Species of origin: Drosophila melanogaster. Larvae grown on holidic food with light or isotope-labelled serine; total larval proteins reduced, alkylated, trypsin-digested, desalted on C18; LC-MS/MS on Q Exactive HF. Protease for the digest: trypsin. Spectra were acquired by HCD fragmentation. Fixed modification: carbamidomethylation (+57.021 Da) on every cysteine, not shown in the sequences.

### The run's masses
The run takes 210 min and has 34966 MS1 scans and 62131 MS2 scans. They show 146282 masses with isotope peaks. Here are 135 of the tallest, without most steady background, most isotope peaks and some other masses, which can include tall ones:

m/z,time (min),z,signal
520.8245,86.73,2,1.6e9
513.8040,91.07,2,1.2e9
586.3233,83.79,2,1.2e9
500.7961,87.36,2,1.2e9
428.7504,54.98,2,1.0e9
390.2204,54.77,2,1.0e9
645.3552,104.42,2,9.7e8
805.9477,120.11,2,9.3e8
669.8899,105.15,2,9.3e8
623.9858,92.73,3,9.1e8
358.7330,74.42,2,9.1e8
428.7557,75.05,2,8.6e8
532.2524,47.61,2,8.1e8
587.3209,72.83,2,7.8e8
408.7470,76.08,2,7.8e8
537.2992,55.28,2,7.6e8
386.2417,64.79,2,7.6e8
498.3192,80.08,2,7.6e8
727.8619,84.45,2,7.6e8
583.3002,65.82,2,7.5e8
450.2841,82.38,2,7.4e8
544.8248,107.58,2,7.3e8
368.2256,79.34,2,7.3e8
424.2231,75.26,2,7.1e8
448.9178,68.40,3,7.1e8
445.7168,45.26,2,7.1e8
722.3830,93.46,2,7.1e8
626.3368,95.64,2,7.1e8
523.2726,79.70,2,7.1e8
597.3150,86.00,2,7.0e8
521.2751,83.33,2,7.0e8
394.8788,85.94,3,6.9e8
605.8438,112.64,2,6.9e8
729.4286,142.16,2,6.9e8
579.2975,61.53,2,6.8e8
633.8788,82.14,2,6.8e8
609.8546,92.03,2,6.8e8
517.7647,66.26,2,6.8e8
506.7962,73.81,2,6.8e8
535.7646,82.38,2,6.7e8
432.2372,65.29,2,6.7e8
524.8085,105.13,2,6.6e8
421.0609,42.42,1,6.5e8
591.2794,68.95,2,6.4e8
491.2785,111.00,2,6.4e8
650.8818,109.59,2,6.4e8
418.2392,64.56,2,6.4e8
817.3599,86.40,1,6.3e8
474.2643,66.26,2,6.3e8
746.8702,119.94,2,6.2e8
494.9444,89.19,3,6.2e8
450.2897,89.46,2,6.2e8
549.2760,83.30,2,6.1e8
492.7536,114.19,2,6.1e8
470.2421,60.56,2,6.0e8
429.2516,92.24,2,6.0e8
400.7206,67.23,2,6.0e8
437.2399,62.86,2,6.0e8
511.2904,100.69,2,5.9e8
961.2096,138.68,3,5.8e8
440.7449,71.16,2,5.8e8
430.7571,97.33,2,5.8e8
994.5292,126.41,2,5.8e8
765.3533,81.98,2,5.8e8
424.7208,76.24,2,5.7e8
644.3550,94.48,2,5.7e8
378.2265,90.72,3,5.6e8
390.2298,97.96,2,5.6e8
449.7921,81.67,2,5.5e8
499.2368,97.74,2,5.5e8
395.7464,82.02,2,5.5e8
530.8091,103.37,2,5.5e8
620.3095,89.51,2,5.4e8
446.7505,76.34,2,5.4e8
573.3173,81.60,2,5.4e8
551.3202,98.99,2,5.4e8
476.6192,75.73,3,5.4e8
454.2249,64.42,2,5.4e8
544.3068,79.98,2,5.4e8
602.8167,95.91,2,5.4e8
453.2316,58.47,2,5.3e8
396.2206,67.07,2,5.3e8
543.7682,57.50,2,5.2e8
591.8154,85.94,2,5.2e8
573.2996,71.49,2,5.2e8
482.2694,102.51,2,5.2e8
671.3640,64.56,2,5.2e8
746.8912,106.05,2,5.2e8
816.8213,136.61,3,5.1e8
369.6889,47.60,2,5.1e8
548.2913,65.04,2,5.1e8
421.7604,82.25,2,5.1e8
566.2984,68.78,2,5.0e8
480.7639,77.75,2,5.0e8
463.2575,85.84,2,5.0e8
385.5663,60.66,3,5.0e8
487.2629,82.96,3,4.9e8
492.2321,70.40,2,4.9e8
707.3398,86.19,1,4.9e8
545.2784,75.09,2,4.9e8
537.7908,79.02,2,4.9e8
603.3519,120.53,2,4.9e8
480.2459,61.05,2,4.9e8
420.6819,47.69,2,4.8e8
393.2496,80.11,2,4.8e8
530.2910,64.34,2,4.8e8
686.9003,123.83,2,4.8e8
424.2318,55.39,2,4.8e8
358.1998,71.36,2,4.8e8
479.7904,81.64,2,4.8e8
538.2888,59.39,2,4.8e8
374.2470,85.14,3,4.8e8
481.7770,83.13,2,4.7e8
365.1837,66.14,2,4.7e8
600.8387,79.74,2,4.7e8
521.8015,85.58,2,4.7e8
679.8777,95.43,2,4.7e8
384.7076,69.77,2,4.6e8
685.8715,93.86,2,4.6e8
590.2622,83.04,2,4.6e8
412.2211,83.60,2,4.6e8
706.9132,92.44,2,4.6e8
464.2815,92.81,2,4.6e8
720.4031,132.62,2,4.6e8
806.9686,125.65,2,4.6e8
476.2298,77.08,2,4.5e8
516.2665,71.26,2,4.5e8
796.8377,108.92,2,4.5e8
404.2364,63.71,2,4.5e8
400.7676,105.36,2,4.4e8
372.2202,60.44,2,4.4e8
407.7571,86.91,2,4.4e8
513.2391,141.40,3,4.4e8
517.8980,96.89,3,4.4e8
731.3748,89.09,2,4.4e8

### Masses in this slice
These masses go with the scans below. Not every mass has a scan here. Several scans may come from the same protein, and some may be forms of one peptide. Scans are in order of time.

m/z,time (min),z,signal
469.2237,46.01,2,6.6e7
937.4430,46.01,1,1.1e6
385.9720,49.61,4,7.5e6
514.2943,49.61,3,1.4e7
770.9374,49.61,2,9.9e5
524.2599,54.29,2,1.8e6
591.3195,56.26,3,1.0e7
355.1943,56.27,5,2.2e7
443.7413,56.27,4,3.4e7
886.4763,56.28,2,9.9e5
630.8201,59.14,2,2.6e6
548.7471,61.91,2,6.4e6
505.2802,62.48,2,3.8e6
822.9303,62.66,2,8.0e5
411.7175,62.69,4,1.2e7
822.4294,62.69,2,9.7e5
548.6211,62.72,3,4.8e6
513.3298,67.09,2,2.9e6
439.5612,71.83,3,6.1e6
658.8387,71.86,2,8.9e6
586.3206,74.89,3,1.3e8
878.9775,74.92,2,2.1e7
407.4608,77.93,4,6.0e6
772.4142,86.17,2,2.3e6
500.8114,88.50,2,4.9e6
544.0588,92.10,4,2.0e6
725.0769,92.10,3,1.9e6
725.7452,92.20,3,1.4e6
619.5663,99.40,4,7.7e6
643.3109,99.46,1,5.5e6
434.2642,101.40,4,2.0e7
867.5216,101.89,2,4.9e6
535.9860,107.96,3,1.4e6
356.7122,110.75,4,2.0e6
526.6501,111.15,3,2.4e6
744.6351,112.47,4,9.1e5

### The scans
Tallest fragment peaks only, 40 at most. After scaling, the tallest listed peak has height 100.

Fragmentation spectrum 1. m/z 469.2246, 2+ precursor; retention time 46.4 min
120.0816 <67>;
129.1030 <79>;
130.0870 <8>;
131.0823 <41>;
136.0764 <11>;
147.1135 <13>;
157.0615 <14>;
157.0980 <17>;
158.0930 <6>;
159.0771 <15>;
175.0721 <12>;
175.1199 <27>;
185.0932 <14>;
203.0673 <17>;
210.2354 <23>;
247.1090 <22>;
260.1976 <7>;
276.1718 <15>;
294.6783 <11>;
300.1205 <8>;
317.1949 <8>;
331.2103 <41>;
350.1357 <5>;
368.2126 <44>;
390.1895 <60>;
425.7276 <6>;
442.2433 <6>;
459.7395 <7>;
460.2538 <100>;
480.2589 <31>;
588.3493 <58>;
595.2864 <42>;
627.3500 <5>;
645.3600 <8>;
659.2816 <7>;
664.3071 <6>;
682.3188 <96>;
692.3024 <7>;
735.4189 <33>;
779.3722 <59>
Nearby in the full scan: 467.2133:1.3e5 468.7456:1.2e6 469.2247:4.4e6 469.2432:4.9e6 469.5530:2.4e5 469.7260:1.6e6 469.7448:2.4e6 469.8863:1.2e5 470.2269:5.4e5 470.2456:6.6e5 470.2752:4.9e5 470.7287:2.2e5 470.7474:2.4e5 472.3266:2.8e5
Candidate peptides:
1. SAPSDYAAR, confident, 99%
Source protein: GM23292p (ND-B17, Q9V3W2)
Annotated peaks: 131.08 is a(2); 136.08 is immonium Y; 158.09 is y(1)-NH3; 159.08 is b(2); 175.12 is y(1); 300.12 is internal-PSD; 317.19 is y(3); 390.19 is y(7)²⁺; 480.26 is y(4); 595.29 is y(5); 664.31 is y(6)-H2O; 682.32 is y(6); 779.37 is y(7)
Further peaks fit a co-eluting peptide: SDFKEGVR, 2+, precursor 469.24. Ions: 203.07 is b(2); 331.21 is y(3); 350.14 is b(3); 460.25 is y(4); 588.35 is y(5); 735.42 is y(6)

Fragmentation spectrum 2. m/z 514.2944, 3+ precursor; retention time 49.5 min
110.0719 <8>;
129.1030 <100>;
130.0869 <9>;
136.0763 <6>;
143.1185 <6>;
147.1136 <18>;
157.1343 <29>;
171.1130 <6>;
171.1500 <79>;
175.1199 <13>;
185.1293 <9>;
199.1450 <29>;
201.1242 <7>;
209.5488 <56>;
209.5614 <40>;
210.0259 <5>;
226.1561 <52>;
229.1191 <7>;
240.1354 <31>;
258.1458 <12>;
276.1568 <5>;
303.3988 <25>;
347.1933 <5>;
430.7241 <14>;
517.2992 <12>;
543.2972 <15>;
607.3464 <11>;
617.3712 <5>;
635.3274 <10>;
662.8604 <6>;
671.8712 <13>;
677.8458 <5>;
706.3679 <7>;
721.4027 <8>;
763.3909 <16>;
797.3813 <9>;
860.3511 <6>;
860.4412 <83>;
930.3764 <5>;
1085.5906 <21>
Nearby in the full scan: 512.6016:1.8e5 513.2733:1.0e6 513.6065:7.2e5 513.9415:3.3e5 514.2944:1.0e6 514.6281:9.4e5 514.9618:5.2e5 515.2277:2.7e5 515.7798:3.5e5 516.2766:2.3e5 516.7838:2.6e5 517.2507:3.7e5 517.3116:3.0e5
Candidate peptides:
1. VVEKPKPGAGQQFR, confident, 99%
Source protein: FI07257p (mRpL2-RA, B5RJ52)
Annotated peaks: 171.15 is a(2); 175.12 is y(1); 199.15 is b(2); 201.12 is internal-VE-CO; 226.16 is internal-KP; 229.12 is internal-VE; 240.14 is internal-EK-H2O; 258.15 is internal-EK; 430.72 is y(8)²⁺; 543.30 is y(10)²⁺; 607.35 is y(11)²⁺; 635.33 is y(5); 662.86 is y(12)-H2O²⁺; 671.87 is y(12)²⁺; 706.37 is y(6); 721.40 is y(13)²⁺; 763.39 is y(7); 860.44 is y(8); 1085.59 is y(10)

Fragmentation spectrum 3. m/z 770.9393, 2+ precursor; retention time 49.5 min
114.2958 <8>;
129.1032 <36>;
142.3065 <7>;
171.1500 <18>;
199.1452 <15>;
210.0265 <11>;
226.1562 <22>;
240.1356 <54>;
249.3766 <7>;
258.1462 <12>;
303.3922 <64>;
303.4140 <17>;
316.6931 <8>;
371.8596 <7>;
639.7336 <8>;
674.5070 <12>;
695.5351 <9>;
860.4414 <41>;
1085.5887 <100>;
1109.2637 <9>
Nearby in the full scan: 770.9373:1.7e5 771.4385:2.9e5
Same neutral mass as scan 2, at another charge and at about the same time. Recurring here: scan 2's b(2), y(8) and y(10).
Candidate peptides:
1. VVEKPKPGAGQQFR, possible, 60%
Source protein: FI07257p (mRpL2-RA, B5RJ52), if the peptide is right
Annotated peaks: 171.15 is a(2); 199.15 is b(2); 860.44 is y(8); 1085.59 is y(10)

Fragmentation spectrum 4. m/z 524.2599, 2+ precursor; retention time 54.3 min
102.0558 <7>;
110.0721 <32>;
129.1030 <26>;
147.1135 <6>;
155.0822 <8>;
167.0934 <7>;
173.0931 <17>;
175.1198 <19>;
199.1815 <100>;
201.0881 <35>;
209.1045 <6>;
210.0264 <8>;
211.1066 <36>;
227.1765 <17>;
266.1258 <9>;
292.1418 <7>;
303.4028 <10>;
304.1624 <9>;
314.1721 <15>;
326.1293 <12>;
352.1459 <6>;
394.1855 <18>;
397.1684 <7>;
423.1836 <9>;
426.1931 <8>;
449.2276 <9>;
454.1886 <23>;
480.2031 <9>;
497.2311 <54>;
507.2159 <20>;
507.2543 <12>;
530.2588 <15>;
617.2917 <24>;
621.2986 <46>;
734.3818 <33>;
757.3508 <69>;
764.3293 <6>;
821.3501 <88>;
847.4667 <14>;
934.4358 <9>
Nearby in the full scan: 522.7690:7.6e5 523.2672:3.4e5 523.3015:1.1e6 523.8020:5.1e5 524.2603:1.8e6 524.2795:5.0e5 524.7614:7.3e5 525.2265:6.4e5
Candidate peptides:
1. LIGM[+15.9949]SPEER, probable, 90%
Source protein: GM23292p (ND-B17, Q9V3W2)
Annotated peaks: 102.06 is immonium E; 175.12 is y(1); 199.18 is a(2); 227.18 is b(2); 304.16 is y(2); 530.26 is y(4); 617.29 is y(5); 757.35 is y(7)-CH4SO; 764.33 is y(6); 821.35 is y(7); 934.44 is y(8)

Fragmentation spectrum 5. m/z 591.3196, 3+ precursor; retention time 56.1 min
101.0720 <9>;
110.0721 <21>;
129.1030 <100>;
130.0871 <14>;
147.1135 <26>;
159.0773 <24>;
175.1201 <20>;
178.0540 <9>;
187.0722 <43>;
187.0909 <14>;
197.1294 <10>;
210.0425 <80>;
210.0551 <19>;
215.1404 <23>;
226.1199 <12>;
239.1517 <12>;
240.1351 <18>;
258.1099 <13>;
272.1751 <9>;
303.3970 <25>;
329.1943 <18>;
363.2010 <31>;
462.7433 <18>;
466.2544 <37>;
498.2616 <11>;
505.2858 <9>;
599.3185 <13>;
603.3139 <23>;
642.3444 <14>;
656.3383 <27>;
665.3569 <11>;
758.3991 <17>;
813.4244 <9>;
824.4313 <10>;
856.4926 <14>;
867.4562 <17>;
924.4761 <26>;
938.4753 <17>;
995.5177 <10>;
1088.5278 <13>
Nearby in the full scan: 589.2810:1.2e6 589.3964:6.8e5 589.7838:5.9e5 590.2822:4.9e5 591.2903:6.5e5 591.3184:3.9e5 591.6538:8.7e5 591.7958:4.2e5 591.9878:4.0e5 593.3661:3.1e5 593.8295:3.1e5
Candidate peptides:
1. KQWLKDQELHHGPR, confident, 99%
Source protein: GM23292p (ND-B17, Q9V3W2)
Annotated peaks: 101.07 is immonium Q; 110.07 is immonium H; 175.12 is y(1); 239.15 is b(2)-H2O; 240.14 is b(2)-NH3; 272.18 is y(2); 329.19 is y(3); 466.25 is y(4); 603.31 is y(5); 665.36 is y(11)²⁺; 758.40 is y(12)²⁺; 813.42 is y(13)-H2O²⁺; 1088.53 is y(9)

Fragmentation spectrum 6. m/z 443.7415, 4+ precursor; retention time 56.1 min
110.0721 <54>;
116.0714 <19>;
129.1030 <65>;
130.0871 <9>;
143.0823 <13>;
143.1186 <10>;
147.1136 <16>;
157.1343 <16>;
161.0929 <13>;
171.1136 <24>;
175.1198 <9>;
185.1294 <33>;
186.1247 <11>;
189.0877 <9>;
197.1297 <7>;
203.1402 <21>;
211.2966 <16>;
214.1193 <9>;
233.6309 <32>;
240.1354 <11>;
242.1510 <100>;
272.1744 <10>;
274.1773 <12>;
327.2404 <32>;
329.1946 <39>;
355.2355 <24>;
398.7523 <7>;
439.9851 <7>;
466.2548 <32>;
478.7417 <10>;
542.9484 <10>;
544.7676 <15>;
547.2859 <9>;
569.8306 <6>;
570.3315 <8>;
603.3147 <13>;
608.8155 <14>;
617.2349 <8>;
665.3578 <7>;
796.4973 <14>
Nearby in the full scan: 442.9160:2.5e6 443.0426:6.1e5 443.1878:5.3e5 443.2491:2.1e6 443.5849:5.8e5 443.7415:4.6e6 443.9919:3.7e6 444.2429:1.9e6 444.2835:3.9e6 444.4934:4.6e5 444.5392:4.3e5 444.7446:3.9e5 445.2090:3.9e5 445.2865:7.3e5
Same neutral mass as scan 5, at another charge and at about the same time. The peaks in common include scan 5's y(1), y(2), y(3), y(4), y(5) and y(11)²⁺.
Candidate peptides:
1. KQWLKDQELHHGPR, confident, 99%
Source protein: GM23292p (ND-B17, Q9V3W2)
Annotated peaks: 110.07 is immonium H; 175.12 is y(1); 233.63 is y(4)²⁺; 240.14 is b(2)-NH3; 272.17 is y(2); 329.19 is y(3); 466.25 is y(4); 478.74 is y(8)-NH3²⁺; 544.77 is y(9)²⁺; 603.31 is y(5); 608.82 is y(10)²⁺; 665.36 is y(11)²⁺

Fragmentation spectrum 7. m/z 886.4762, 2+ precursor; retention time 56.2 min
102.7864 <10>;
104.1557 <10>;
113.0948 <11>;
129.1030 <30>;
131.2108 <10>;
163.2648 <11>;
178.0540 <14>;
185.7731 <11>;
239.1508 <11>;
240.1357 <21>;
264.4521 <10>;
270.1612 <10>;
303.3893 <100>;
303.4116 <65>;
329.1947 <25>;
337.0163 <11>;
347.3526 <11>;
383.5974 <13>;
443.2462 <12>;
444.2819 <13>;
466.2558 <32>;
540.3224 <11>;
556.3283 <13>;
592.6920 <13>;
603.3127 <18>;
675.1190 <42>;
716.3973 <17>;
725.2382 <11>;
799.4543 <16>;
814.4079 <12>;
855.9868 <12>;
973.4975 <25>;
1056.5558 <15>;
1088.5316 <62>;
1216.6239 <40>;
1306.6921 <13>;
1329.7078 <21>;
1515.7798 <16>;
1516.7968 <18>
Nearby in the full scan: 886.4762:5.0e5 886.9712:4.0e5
Same neutral mass as scan 5, at another charge and at about the same time. Recurring here: scan 5's y(3), y(4), y(5) and y(9).
Candidate peptides:
1. KQWLKDQELHHGPR, confident, 99%
Source protein: GM23292p (ND-B17, Q9V3W2)
Annotated peaks: 239.15 is b(2)-H2O; 240.14 is b(2)-NH3; 329.19 is y(3); 443.25 is b(3); 466.26 is y(4); 556.33 is b(4); 603.31 is y(5); 716.40 is y(6); 799.45 is b(6); 973.50 is y(8); 1056.56 is b(8); 1088.53 is y(9); 1216.62 is y(10); 1306.69 is b(10); 1329.71 is y(11); 1515.78 is y(12)

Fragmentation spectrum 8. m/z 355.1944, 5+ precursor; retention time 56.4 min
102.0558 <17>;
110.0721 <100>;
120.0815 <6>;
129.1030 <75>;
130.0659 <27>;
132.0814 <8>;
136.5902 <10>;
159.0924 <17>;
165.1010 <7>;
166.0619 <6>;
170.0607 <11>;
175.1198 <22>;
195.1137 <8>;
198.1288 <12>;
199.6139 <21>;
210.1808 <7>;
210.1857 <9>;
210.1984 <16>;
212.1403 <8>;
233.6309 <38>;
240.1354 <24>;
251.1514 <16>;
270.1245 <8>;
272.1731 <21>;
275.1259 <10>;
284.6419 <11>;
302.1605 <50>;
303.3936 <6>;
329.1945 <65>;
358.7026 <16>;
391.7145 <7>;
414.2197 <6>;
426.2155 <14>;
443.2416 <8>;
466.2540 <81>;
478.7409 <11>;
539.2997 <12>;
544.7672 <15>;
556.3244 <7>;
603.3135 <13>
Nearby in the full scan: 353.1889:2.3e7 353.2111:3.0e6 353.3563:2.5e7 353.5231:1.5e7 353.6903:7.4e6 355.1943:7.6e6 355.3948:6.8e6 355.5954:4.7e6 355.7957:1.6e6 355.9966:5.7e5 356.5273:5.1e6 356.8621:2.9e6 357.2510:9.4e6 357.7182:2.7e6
Same neutral mass as scan 6, in a different charge state and at about the same time. The peaks in common include that scan's y(1), y(2), y(3), y(4), y(4)²⁺, y(5) and y(9)²⁺.
Candidate peptides:
1. KQWLKDQELHHGPR, confident, 99%
Source protein: GM23292p (ND-B17, Q9V3W2)
Annotated peaks: 102.06 is immonium E; 110.07 is immonium H; 136.59 is y(2)²⁺; 159.09 is immonium W; 165.10 is y(3)²⁺; 175.12 is y(1); 233.63 is y(4)²⁺; 240.14 is b(2)-NH3; 251.15 is internal-LH; 272.17 is y(2); 275.13 is internal-HH; 302.16 is y(5)²⁺; 329.19 is y(3); 358.70 is y(6)²⁺; 391.71 is b(6)-NH3²⁺; 414.22 is y(7)-H2O²⁺; 426.22 is b(3)-NH3; 443.24 is b(3); 466.25 is y(4); 478.74 is y(8)-NH3²⁺; 539.30 is b(4)-NH3; 544.77 is y(9)²⁺; 556.32 is b(4); 603.31 is y(5)

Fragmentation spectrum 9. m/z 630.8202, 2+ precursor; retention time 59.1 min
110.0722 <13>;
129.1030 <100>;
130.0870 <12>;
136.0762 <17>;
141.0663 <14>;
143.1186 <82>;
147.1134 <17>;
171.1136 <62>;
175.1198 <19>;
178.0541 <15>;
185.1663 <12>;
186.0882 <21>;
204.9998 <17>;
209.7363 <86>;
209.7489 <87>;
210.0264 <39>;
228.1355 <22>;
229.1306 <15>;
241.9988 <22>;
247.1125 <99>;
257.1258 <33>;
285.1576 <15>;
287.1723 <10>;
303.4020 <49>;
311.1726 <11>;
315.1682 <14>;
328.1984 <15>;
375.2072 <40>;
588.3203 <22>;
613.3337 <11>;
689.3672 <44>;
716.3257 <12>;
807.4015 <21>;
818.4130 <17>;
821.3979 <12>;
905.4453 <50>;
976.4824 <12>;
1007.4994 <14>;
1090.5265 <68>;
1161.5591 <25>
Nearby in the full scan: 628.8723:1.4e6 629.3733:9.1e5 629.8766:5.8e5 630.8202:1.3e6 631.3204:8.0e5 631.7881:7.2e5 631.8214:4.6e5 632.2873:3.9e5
Candidate peptides:
1. VAGGASETGGVKPM, confident, 99%
Source protein: GM23292p (ND-B17, Q9V3W2)
Annotated peaks: 143.12 is a(2); 171.11 is b(2); 186.09 is internal-AGG; 228.14 is b(3); 247.11 is y(2); 257.13 is internal-AGGA; 285.16 is b(4); 315.17 is internal-TGGV; 375.21 is y(3); 588.32 is y(6); 689.37 is y(7); 818.41 is y(8); 905.45 is y(9); 976.48 is y(10); 1090.53 is y(12); 1161.56 is y(13)

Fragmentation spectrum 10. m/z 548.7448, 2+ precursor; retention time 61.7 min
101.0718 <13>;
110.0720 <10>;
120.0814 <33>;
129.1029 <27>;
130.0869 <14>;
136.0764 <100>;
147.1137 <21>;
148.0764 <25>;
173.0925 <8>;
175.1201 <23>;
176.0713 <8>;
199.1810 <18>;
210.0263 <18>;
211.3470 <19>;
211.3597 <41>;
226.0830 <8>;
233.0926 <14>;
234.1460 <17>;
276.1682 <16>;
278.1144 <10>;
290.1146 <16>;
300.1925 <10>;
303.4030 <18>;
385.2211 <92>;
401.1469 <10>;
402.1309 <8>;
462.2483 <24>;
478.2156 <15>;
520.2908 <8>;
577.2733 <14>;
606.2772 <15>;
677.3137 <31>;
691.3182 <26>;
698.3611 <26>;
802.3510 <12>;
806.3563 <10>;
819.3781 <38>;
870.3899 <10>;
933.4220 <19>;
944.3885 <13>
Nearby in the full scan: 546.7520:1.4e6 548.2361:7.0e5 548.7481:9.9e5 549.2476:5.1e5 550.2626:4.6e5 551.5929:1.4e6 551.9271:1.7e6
Candidate peptides:
1. YNQNDWTR, confident, 99%
Source protein: GM23292p (ND-B17, Q9V3W2)
Annotated peaks: 101.07 is immonium Q; 136.08 is immonium Y; 175.12 is y(1); 276.17 is y(2); 278.11 is b(2); 462.25 is y(3); 577.27 is y(4); 691.32 is y(5); 802.35 is y(6)-NH3; 819.38 is y(6); 933.42 is y(7)

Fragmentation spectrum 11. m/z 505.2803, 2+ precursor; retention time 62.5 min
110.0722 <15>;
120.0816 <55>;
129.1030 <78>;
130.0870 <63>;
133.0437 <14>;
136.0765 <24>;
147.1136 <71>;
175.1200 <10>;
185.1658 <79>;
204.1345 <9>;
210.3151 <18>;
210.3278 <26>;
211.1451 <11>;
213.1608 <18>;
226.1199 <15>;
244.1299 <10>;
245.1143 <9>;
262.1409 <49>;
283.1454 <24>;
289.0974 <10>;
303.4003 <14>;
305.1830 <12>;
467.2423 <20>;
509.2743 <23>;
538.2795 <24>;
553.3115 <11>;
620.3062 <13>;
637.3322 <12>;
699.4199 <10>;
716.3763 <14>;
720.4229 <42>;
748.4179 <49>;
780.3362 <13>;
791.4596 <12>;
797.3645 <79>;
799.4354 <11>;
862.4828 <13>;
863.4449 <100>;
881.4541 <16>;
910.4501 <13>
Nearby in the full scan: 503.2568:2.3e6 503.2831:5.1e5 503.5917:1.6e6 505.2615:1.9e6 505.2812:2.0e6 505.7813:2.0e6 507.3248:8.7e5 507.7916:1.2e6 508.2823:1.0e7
Candidate peptides:
1. FYRAPLDK, confident, 99%
Source protein: GM23292p (ND-B17, Q9V3W2)
Annotated peaks: 120.08 is immonium F; 129.10 is y(1)-H2O; 130.09 is y(1)-NH3; 136.08 is immonium Y; 147.11 is y(1); 211.15 is internal-PL; 244.13 is y(2)-H2O; 245.11 is y(2)-NH3; 262.14 is y(2); 283.15 is a(2); 467.24 is b(3); 538.28 is b(4); 699.42 is y(6); 720.42 is a(6); 748.42 is b(6); 862.48 is y(7); 863.44 is b(7)
Further peaks fit a co-eluting peptide: VICQGFTGK, 2+, precursor 505.26. Ions: 204.13 is y(2); 213.16 is b(2); 305.18 is y(3); 509.27 is y(5); 637.33 is y(6); 797.36 is y(7); 910.45 is y(8)

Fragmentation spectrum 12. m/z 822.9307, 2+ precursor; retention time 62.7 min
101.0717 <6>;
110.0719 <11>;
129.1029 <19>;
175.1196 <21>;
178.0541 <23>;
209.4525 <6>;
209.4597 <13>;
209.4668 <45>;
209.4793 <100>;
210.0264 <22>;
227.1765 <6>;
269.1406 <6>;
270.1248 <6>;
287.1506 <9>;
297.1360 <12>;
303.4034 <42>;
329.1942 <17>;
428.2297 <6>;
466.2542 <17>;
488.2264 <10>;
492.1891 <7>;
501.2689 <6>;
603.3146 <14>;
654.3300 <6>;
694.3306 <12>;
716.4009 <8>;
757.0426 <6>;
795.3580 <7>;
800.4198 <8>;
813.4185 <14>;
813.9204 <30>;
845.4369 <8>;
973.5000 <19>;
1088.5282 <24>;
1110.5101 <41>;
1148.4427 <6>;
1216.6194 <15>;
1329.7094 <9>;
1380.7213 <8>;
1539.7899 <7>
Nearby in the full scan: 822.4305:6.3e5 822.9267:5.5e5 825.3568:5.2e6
Candidate peptides:
1. QWLKDQELHHGPR selected as M+1, confident, 99%
Source protein: GM23292p (ND-B17, Q9V3W2)
Annotated peaks: 101.07 is a(1); 110.07 is immonium H; 175.12 is y(1); 287.15 is a(2); 297.14 is b(2)-H2O; 329.19 is y(3); 428.23 is b(3); 466.25 is y(4); 603.31 is y(5); 654.33 is b(5)-NH3; 716.40 is y(6); 813.42 is precursor-H2O²⁺; 813.92 is precursor-NH3²⁺; 845.44 is y(7); 973.50 is y(8); 1088.53 is y(9); 1216.62 is y(10); 1329.71 is y(11)

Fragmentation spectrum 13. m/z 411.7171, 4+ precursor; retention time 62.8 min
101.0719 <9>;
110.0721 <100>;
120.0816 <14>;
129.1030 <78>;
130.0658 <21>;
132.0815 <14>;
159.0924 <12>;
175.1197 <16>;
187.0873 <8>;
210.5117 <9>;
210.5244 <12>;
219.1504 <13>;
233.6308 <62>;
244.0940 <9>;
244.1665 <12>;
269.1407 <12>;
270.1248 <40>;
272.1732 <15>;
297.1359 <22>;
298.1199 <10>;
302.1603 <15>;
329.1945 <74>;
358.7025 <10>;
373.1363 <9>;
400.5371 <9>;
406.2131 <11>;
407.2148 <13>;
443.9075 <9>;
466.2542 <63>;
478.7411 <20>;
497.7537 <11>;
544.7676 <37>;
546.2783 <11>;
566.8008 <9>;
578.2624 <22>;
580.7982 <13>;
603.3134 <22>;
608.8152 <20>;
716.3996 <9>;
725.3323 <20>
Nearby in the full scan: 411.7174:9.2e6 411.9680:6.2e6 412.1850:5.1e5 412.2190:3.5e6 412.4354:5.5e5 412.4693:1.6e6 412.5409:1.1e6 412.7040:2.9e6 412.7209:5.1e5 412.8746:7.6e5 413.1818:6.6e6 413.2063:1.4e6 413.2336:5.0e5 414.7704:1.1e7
Relative to scan 8, the neutral mass is about 128.10 Da lighter. Recurring here: that scan's y(2), y(3), y(4), y(4)²⁺, y(5), y(5)²⁺, y(6)²⁺ and y(9)²⁺.
Candidate peptides:
1. QWLKDQELHHGPR, confident, 99%
Source protein: GM23292p (ND-B17, Q9V3W2)
Annotated peaks: 101.07 is a(1); 110.07 is immonium H; 159.09 is immonium W; 175.12 is y(1); 233.63 is y(4)²⁺; 244.09 is internal-DQ; 272.17 is y(2); 297.14 is b(2)-H2O; 298.12 is b(2)-NH3; 302.16 is y(5)²⁺; 329.19 is y(3); 358.70 is y(6)²⁺; 373.14 is internal-DQE; 406.21 is y(10)³⁺; 407.21 is precursor-H2O⁴⁺; 443.91 is y(11)³⁺; 466.25 is y(4); 478.74 is y(8)-NH3²⁺; 544.77 is y(9)²⁺; 580.80 is b(9)-H2O²⁺; 603.31 is y(5); 608.82 is y(10)²⁺; 716.40 is y(6)

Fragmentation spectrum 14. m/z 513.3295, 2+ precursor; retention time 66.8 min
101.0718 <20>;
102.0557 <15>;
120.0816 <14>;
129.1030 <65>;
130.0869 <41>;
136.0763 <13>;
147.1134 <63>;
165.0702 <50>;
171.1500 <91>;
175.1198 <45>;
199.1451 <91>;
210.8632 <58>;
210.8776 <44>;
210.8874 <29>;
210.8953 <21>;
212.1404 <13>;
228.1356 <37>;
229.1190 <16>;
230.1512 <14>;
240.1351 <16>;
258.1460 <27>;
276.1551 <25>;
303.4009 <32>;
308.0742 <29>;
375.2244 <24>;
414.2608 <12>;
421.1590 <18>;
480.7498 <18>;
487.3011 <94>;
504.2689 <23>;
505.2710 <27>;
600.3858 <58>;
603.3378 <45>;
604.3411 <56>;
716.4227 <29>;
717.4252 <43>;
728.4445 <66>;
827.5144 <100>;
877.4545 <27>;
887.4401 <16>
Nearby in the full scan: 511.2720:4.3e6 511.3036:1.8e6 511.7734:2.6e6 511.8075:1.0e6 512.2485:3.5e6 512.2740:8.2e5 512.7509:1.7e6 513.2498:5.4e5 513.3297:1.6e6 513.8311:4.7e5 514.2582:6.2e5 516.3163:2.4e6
Candidate peptides:
1. VVVQLPSKR, confident, 99%
Source protein: FI07257p (mRpL2-RA, B5RJ52)
Annotated peaks: 101.07 is immonium Q; 171.15 is a(2); 175.12 is y(1); 199.15 is b(2); 414.26 is y(7)²⁺; 487.30 is y(4); 600.39 is y(5); 728.44 is y(6); 827.51 is y(7)
Further peaks fit a co-eluting peptide: M[+15.9949]CLVEVEK, 2+, precursor 512.25. Ions: 147.11 is y(1); 276.16 is y(2); 308.07 is b(2); 375.22 is y(3); 421.16 is b(3); 504.27 is y(4); 603.34 is y(5); 716.42 is y(6)

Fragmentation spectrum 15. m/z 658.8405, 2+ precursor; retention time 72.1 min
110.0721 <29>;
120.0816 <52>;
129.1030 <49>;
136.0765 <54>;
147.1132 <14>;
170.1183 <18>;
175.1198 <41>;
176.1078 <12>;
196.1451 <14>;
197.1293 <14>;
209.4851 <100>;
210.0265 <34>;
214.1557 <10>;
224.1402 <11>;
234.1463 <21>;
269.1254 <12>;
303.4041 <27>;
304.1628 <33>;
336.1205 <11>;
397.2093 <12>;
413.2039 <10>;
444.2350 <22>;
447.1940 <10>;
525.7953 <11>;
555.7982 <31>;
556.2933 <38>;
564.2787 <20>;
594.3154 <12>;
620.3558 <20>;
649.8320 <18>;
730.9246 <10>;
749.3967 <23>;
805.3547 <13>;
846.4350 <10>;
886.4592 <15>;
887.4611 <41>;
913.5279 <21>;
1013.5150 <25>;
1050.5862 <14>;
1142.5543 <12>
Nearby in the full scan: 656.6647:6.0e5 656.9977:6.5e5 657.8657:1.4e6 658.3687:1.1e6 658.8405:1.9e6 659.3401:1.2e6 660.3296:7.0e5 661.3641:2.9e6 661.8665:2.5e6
Candidate peptides:
1. ERLIGMSPEER, probable, 90%
Source protein: GM23292p (ND-B17, Q9V3W2)
Annotated peaks: 175.12 is y(1); 269.13 is b(2)-NH3; 304.16 is y(2); 594.32 is y(10)²⁺; 649.83 is precursor-H2O²⁺; 805.35 is y(7); 1013.52 is b(9); 1142.55 is b(10)

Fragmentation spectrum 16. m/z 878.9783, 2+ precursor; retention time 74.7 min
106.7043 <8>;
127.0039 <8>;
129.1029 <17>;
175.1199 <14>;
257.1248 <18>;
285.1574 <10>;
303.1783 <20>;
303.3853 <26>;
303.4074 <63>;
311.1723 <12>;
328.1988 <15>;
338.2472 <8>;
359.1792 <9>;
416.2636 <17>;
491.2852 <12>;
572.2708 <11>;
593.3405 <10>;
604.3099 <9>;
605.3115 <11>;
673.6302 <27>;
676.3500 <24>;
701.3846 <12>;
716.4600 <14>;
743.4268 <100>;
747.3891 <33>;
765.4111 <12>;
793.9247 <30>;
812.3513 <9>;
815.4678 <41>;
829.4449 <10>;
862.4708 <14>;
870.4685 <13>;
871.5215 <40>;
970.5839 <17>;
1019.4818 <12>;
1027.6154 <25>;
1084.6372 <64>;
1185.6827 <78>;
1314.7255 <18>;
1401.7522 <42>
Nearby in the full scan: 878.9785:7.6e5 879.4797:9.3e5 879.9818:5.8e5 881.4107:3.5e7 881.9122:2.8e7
Relative to scan 9, this peptide measures about 496.32 Da heavier. The peaks in common include that scan's b(4). Moved by the same mass: that scan's y(2) to 743.43 (y(7) here), y(3) to 871.52 (y(8) here), y(6) to 1084.64 (y(11) here), y(7) to 1185.68 (y(12) here), y(8) to 1314.73 (y(13) here).
Candidate peptides:
1. VAGGASETGGVKPMVIAGR, confident, 99%
Source protein: GM23292p (ND-B17, Q9V3W2)
Annotated peaks: 175.12 is y(1); 257.12 is internal-AGGA; 285.16 is b(4); 303.18 is y(3); 416.26 is y(4); 572.27 is b(7); 593.34 is y(12)²⁺; 701.38 is y(14)²⁺; 743.43 is y(7); 765.41 is y(16)²⁺; 793.92 is y(17)²⁺; 829.44 is y(18)²⁺; 870.47 is precursor-NH3²⁺; 871.52 is y(8); 970.58 is y(9); 1027.62 is y(10); 1084.64 is y(11); 1185.68 is y(12); 1314.73 is y(13); 1401.75 is y(14)

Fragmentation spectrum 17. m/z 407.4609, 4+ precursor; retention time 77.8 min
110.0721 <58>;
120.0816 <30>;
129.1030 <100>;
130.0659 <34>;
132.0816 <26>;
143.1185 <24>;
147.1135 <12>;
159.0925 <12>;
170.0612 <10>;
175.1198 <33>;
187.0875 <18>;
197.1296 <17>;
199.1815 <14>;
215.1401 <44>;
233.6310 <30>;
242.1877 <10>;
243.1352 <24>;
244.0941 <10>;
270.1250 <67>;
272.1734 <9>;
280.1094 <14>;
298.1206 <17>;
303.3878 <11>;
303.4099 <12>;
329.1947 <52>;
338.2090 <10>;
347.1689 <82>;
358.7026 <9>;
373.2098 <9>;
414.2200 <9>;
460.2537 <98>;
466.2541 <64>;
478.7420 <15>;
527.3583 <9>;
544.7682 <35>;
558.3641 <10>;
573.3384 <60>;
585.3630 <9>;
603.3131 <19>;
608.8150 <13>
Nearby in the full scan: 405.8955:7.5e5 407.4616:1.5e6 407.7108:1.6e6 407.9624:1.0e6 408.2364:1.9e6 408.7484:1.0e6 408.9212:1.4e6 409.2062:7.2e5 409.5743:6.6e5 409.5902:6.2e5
Against scan 13, the neutral mass is about 17.02 Da lighter. The peaks in common include that scan's y(2), y(3), y(4), y(4)²⁺, y(5), y(6)²⁺, y(9)²⁺ and y(10)²⁺.
Candidate peptides:
1. [-17.0265]-QWLKDQELHHGPR, confident, 99%
Source protein: GM23292p (ND-B17, Q9V3W2)
Annotated peaks: 110.07 is immonium H; 159.09 is immonium W; 175.12 is y(1); 215.14 is internal-EL-CO; 233.63 is y(4)²⁺; 242.19 is internal-LK; 243.14 is internal-EL; 244.09 is internal-DQ; 270.13 is a(2); 272.17 is y(2); 280.11 is b(2)-H2O; 298.12 is b(2); 329.19 is y(3); 358.70 is y(6)²⁺; 414.22 is y(7)-H2O²⁺; 466.25 is y(4); 478.74 is y(8)-NH3²⁺; 544.77 is y(9)²⁺; 603.31 is y(5); 608.82 is y(10)²⁺

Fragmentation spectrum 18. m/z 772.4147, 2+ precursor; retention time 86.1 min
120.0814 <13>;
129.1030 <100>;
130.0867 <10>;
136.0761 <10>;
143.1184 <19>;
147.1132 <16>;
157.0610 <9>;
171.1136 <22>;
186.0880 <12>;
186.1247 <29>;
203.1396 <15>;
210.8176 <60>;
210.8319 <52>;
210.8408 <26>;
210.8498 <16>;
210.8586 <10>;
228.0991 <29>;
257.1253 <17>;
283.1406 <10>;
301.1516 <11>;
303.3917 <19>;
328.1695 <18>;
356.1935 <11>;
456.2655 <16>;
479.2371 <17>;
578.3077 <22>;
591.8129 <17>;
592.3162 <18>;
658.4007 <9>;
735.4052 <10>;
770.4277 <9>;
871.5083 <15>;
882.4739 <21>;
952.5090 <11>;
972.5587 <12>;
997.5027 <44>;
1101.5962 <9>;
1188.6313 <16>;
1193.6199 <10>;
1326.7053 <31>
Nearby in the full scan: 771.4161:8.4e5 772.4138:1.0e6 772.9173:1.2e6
Compared with scan 16, the neutral mass is about 213.13 Da lighter. Shifted by that mass: scan 16's y(4) to 203.14 (y(2) here), y(8) to 658.40 (y(6) here), y(11) to 871.51 (y(9) here), y(12) to 972.56 (y(10) here), y(13) to 1101.60 (y(11) here).
Candidate peptides:
1. VAGGASETGGVKPMVIA, probable, 90%
Source protein: GM23292p (ND-B17, Q9V3W2)
Annotated peaks: 143.12 is a(2); 171.11 is b(2); 186.09 is internal-AGG; 203.14 is y(2); 257.13 is internal-AGGA; 328.17 is internal-PMV; 356.19 is b(5); 456.27 is internal-VKPM; 658.40 is y(6); 871.51 is y(9); 972.56 is y(10); 997.50 is b(12)-NH3; 1101.60 is y(11); 1188.63 is y(12)

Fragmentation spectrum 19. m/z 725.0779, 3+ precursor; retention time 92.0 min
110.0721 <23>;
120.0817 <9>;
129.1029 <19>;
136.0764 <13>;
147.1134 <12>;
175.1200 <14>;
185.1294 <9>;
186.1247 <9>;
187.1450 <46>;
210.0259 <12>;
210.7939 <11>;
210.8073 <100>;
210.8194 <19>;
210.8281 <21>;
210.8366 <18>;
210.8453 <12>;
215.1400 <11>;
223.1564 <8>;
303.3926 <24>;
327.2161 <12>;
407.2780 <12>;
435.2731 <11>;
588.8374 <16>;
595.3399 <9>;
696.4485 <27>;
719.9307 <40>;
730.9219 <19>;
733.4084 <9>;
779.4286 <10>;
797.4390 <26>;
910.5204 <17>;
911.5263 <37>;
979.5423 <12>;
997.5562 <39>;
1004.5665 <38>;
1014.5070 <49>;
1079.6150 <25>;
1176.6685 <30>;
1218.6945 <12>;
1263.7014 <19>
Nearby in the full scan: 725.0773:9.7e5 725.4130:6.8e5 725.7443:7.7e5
Candidate peptides:
1. RLPPMTTISPPAPPKEEAIK, probable, 90%
Source protein: FI07257p (mRpL2-RA, B5RJ52)
Annotated peaks: 129.10 is y(1)-H2O; 147.11 is y(1); 175.12 is b(3)-H2O²⁺; 588.84 is y(11)²⁺; 595.34 is b(5); 779.43 is b(7)-H2O; 797.44 is b(7); 910.52 is b(8); 911.53 is y(8); 979.54 is b(9)-H2O; 997.56 is b(9); 1079.62 is y(10); 1176.67 is y(11); 1263.70 is y(12)

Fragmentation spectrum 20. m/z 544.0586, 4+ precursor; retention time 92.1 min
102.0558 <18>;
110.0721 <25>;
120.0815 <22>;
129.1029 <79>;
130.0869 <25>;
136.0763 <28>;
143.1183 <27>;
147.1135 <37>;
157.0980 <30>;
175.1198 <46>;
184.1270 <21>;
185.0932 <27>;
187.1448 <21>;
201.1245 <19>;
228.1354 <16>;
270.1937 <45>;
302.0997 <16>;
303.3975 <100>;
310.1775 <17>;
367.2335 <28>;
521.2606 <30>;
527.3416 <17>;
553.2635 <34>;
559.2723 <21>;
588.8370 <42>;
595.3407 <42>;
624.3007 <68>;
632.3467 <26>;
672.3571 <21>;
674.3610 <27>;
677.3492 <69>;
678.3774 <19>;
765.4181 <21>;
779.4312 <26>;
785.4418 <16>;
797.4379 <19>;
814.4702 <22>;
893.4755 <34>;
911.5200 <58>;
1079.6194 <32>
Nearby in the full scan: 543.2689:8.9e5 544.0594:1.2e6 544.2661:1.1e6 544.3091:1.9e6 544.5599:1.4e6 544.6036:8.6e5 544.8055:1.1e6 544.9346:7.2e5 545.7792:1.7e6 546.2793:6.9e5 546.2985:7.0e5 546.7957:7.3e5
The same neutral mass as scan 19, at another charge and at about the same time. Recurring here: scan 19's b(5), b(7), y(1), y(8), y(10) and y(11)²⁺.
Candidate peptides:
1. RLPPMTTISPPAPPKEEAIK, confident, 99%
Source protein: FI07257p (mRpL2-RA, B5RJ52)
Annotated peaks: 102.06 is immonium E; 129.10 is y(1)-H2O; 130.09 is y(1)-NH3; 147.11 is y(1); 175.12 is b(3)-H2O²⁺; 184.13 is b(3)²⁺; 270.19 is b(2); 588.84 is y(11)²⁺; 595.34 is b(5); 678.38 is b(6)-H2O; 779.43 is b(7)-H2O; 797.44 is b(7); 814.47 is y(7); 911.52 is y(8); 1079.62 is y(10)

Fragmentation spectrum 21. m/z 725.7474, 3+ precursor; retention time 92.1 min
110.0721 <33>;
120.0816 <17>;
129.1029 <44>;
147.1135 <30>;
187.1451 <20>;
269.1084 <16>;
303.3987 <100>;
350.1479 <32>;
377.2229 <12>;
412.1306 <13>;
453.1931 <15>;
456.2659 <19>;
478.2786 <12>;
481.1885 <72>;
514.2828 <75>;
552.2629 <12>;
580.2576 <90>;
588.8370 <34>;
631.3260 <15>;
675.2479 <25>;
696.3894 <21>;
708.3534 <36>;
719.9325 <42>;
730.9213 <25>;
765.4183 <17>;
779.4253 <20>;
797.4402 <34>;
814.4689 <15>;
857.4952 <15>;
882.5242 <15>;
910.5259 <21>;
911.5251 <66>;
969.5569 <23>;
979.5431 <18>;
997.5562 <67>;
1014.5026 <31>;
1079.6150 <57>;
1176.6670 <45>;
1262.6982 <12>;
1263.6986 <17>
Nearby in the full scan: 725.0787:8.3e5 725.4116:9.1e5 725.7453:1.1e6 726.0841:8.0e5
Candidate peptides:
1. RLPPMTTISPPAPPKEEAIK selected as M+2, probable, 90%
Source protein: FI07257p (mRpL2-RA, B5RJ52)
Annotated peaks: 129.10 is y(1)-H2O; 147.11 is y(1); 456.27 is y(8)²⁺; 588.84 is y(11)²⁺; 696.39 is b(6); 779.43 is b(7)-H2O; 797.44 is b(7); 814.47 is y(7); 882.52 is a(8); 910.53 is b(8); 911.53 is y(8); 969.56 is a(9); 979.54 is b(9)-H2O; 997.56 is b(9); 1079.62 is y(10); 1176.67 is y(11); 1262.70 is b(12); 1263.70 is y(12)

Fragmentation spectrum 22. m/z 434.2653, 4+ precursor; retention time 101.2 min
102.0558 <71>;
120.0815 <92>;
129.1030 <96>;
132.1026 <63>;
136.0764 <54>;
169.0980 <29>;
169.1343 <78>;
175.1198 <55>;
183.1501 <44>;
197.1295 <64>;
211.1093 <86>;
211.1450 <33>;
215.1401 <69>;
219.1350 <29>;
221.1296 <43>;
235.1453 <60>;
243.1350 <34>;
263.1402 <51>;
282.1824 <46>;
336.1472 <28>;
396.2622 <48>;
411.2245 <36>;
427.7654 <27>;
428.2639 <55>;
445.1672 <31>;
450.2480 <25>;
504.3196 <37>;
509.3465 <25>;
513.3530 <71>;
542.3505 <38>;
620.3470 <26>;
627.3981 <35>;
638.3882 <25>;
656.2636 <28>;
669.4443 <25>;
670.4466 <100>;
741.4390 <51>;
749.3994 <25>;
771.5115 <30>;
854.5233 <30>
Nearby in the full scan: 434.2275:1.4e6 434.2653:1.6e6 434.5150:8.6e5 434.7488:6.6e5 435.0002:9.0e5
Candidate peptides:
1. KVPALELELNNPIKR, confident, 99%
Source protein: GM23292p (ND-B17, Q9V3W2)
Annotated peaks: 102.06 is immonium E; 175.12 is y(1); 211.15 is b(2)-NH3; 282.18 is internal-PAL; 396.26 is b(4); 411.22 is internal-PALE; 427.77 is y(7)²⁺; 509.35 is b(5); 513.35 is y(4); 627.40 is y(5); 638.39 is b(6); 741.44 is y(6); 854.52 is y(7)

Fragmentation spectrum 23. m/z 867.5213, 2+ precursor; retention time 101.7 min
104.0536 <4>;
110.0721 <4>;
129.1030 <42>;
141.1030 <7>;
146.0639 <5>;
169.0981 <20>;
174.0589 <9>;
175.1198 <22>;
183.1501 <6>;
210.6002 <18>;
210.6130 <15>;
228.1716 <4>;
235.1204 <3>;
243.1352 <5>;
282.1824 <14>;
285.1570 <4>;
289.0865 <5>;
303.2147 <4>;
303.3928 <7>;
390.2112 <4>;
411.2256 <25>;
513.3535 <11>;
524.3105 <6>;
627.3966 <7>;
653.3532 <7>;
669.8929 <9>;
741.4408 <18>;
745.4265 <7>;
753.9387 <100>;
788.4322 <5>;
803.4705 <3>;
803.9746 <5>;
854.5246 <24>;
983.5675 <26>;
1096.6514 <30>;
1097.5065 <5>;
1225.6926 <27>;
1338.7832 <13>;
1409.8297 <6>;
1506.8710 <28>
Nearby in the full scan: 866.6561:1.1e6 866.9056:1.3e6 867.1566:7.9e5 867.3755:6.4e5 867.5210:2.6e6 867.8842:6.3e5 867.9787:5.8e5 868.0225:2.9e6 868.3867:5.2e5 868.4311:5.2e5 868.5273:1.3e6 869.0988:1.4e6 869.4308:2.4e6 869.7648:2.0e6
The same neutral mass as scan 22, at another charge. Recurring here: scan 22's y(1), y(4), y(5), y(6) and y(7).
Candidate peptides:
1. KVPALELELNNPIKR, confident, 99%
Source protein: GM23292p (ND-B17, Q9V3W2)
Annotated peaks: 141.10 is internal-PA-CO; 169.10 is internal-PA; 175.12 is y(1); 228.17 is b(2); 243.14 is internal-LE; 282.18 is internal-PAL; 303.21 is y(2); 411.23 is internal-PALE; 513.35 is y(4); 524.31 is internal-PALEL; 627.40 is y(5); 653.35 is internal-PALELE; 669.89 is y(11)²⁺; 741.44 is y(6); 745.43 is y(13)-NH3²⁺; 753.94 is y(13)²⁺; 803.47 is y(14)²⁺; 803.97 is y(14)²⁺ 13C; 854.52 is y(7); 983.57 is y(8); 1096.65 is y(9); 1225.69 is y(10); 1338.78 is y(11); 1409.83 is y(12); 1506.87 is y(13)

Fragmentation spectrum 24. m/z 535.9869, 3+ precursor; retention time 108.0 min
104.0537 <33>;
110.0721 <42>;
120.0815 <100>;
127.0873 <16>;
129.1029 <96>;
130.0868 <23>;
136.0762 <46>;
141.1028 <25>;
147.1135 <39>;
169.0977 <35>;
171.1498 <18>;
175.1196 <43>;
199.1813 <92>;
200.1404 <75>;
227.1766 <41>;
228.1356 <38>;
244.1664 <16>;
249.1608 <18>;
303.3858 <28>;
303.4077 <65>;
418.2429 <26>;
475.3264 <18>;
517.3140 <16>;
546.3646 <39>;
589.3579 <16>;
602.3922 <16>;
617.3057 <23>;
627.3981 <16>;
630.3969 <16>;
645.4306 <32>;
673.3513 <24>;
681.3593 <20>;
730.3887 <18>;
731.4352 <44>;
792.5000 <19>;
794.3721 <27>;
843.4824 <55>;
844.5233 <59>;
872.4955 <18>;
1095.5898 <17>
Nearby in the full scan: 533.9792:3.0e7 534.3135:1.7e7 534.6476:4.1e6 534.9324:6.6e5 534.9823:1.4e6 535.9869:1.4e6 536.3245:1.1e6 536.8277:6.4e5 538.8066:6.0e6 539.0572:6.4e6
Candidate peptides:
1. VPALELELNNPIKR, possible, 60%
Source protein: GM23292p (ND-B17, Q9V3W2), if the peptide is right
Annotated peaks: 175.12 is y(1); 200.14 is y(3)-NH3²⁺; 627.40 is y(5)

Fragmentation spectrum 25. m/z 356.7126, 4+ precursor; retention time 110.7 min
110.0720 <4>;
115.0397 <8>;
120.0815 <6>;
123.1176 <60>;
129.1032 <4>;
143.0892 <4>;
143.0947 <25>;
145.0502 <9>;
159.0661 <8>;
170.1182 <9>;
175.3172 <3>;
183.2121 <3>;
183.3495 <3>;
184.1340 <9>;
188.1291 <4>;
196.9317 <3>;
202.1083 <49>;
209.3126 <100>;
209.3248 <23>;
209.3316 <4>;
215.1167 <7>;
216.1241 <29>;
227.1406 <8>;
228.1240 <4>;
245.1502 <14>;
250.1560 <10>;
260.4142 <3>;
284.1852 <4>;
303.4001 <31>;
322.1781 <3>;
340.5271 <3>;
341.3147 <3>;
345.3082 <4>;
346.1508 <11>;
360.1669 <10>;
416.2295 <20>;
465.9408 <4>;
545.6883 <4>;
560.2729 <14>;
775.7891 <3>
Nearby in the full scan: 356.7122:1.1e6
Candidate peptides: none found

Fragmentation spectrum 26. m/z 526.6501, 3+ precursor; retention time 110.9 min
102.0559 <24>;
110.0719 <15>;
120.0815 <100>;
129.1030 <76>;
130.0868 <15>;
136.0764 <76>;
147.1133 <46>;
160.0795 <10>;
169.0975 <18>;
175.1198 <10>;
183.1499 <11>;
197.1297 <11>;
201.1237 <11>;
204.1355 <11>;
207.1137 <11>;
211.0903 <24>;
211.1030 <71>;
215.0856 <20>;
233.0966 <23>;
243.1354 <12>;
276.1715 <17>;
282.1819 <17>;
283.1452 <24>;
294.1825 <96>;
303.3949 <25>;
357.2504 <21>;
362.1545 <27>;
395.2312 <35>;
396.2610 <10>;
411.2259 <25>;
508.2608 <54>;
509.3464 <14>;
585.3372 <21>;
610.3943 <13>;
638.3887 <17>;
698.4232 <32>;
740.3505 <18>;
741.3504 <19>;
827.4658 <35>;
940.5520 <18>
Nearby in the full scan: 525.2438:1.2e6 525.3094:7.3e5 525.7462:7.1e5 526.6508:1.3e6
Against scan 23, the neutral mass is about 156.10 Da lighter. Shifted by that mass: that scan's y(2) to 147.11 (y(1) here), y(4) to 357.25 (y(3) here), y(6) to 585.34 (y(5) here), y(7) to 698.42 (y(6) here), y(8) to 827.47 (y(7) here).
Candidate peptides:
1. KVPALELELNNPIK, confident, 99%
Source protein: GM23292p (ND-B17, Q9V3W2)
Annotated peaks: 102.06 is immonium E; 129.10 is y(1)-H2O; 130.09 is y(1)-NH3; 147.11 is y(1); 282.18 is internal-PAL; 357.25 is y(3); 396.26 is b(4); 411.23 is internal-PALE; 509.35 is b(5); 585.34 is y(5); 610.39 is a(6); 638.39 is b(6); 698.42 is y(6); 827.47 is y(7); 940.55 is y(8)

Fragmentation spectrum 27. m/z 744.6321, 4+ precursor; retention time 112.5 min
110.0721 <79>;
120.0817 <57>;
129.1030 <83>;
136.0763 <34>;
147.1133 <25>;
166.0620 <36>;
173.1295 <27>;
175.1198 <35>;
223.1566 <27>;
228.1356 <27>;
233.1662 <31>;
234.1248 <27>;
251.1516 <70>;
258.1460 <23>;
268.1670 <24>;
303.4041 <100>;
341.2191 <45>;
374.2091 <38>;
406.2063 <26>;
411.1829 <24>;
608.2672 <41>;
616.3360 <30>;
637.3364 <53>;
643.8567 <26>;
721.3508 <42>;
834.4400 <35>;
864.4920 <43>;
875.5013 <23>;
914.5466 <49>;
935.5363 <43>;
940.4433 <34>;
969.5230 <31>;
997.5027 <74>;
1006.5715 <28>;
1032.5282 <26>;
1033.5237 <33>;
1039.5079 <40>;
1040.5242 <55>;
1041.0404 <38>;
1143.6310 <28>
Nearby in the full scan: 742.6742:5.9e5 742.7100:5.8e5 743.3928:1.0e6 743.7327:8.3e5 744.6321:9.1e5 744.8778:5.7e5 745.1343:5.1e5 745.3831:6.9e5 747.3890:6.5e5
Candidate peptides:
1. IHCLEKNPGQMCHLIHAAGTFGTILR selected as M+1, likely, 70%
2. IHCLEKN[+0.9840]PGQMCHLIHAAGTFGTILR, unlikely, 15%
Source protein: FI07257p (mRpL2-RA, B5RJ52)
Annotated peaks (first sequence): 110.07 is immonium H; 120.08 is immonium F; 175.12 is y(1); 223.16 is a(2); 251.15 is b(2); 411.18 is b(3); 864.49 is y(8); 935.54 is y(9); 1006.57 is y(10); 1143.63 is y(11)

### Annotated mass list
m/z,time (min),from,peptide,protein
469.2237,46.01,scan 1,SAPSDYAAR,ND-B17
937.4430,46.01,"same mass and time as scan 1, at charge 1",SAPSDYAAR,ND-B17
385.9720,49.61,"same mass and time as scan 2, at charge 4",VVEKPKPGAGQQFR,mRpL2-RA
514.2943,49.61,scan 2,VVEKPKPGAGQQFR,mRpL2-RA
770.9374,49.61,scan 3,VVEKPKPGAGQQFR (uncertain),"mRpL2-RA, if the peptide is right"
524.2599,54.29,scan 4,LIGM[+15.9949]SPEER,ND-B17
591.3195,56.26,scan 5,KQWLKDQELHHGPR,ND-B17
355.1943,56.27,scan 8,KQWLKDQELHHGPR,ND-B17
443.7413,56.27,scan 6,KQWLKDQELHHGPR,ND-B17
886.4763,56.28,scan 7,KQWLKDQELHHGPR,ND-B17
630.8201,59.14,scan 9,VAGGASETGGVKPM,ND-B17
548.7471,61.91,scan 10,YNQNDWTR,ND-B17
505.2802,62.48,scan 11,FYRAPLDK,ND-B17
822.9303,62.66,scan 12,QWLKDQELHHGPR selected as M+1,ND-B17
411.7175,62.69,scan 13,QWLKDQELHHGPR,ND-B17
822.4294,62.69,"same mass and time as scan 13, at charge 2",QWLKDQELHHGPR,ND-B17
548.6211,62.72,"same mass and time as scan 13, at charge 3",QWLKDQELHHGPR,ND-B17
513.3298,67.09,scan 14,VVVQLPSKR,mRpL2-RA
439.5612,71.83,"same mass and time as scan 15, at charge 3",ERLIGMSPEER,ND-B17
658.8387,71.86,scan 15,ERLIGMSPEER,ND-B17
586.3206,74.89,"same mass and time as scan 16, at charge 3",VAGGASETGGVKPMVIAGR,ND-B17
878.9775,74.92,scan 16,VAGGASETGGVKPMVIAGR,ND-B17
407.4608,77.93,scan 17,[-17.0265]-QWLKDQELHHGPR,ND-B17
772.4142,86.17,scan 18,VAGGASETGGVKPMVIA,ND-B17
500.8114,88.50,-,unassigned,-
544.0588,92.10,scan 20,RLPPMTTISPPAPPKEEAIK,mRpL2-RA
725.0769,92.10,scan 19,RLPPMTTISPPAPPKEEAIK,mRpL2-RA
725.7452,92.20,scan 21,RLPPMTTISPPAPPKEEAIK selected as M+2,mRpL2-RA
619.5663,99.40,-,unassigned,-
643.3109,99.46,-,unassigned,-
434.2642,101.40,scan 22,KVPALELELNNPIKR,ND-B17
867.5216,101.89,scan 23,KVPALELELNNPIKR,ND-B17
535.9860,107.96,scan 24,VPALELELNNPIKR (uncertain),"ND-B17, if the peptide is right"
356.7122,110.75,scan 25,unassigned,-
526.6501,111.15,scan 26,KVPALELELNNPIK,ND-B17
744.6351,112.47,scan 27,IHCLEKNPGQMCHLIHAAGTFGTILR selected as M+1 (uncertain),mRpL2-RA

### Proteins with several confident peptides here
- Scans 1, 4, 5, 6, 7, 8, 9, 10, 11, 12, 13, 15, 16, 17, 18, 22, 23 and 26: 12 peptides of GM23292p (ND-B17, Q9V3W2). These scans cover residues 2-20, 26-36, 40-76, 116-123 and 150-158 of its 167 residues. Scan 24 may belong here too.
- Scans 2, 14, 19, 20, 21 and 27: 4 peptides of FI07257p (mRpL2-RA, B5RJ52). These scans cover residues 56-69, 197-222, 228-236 and 292-311 of its 316 residues. Scan 3 may belong here too.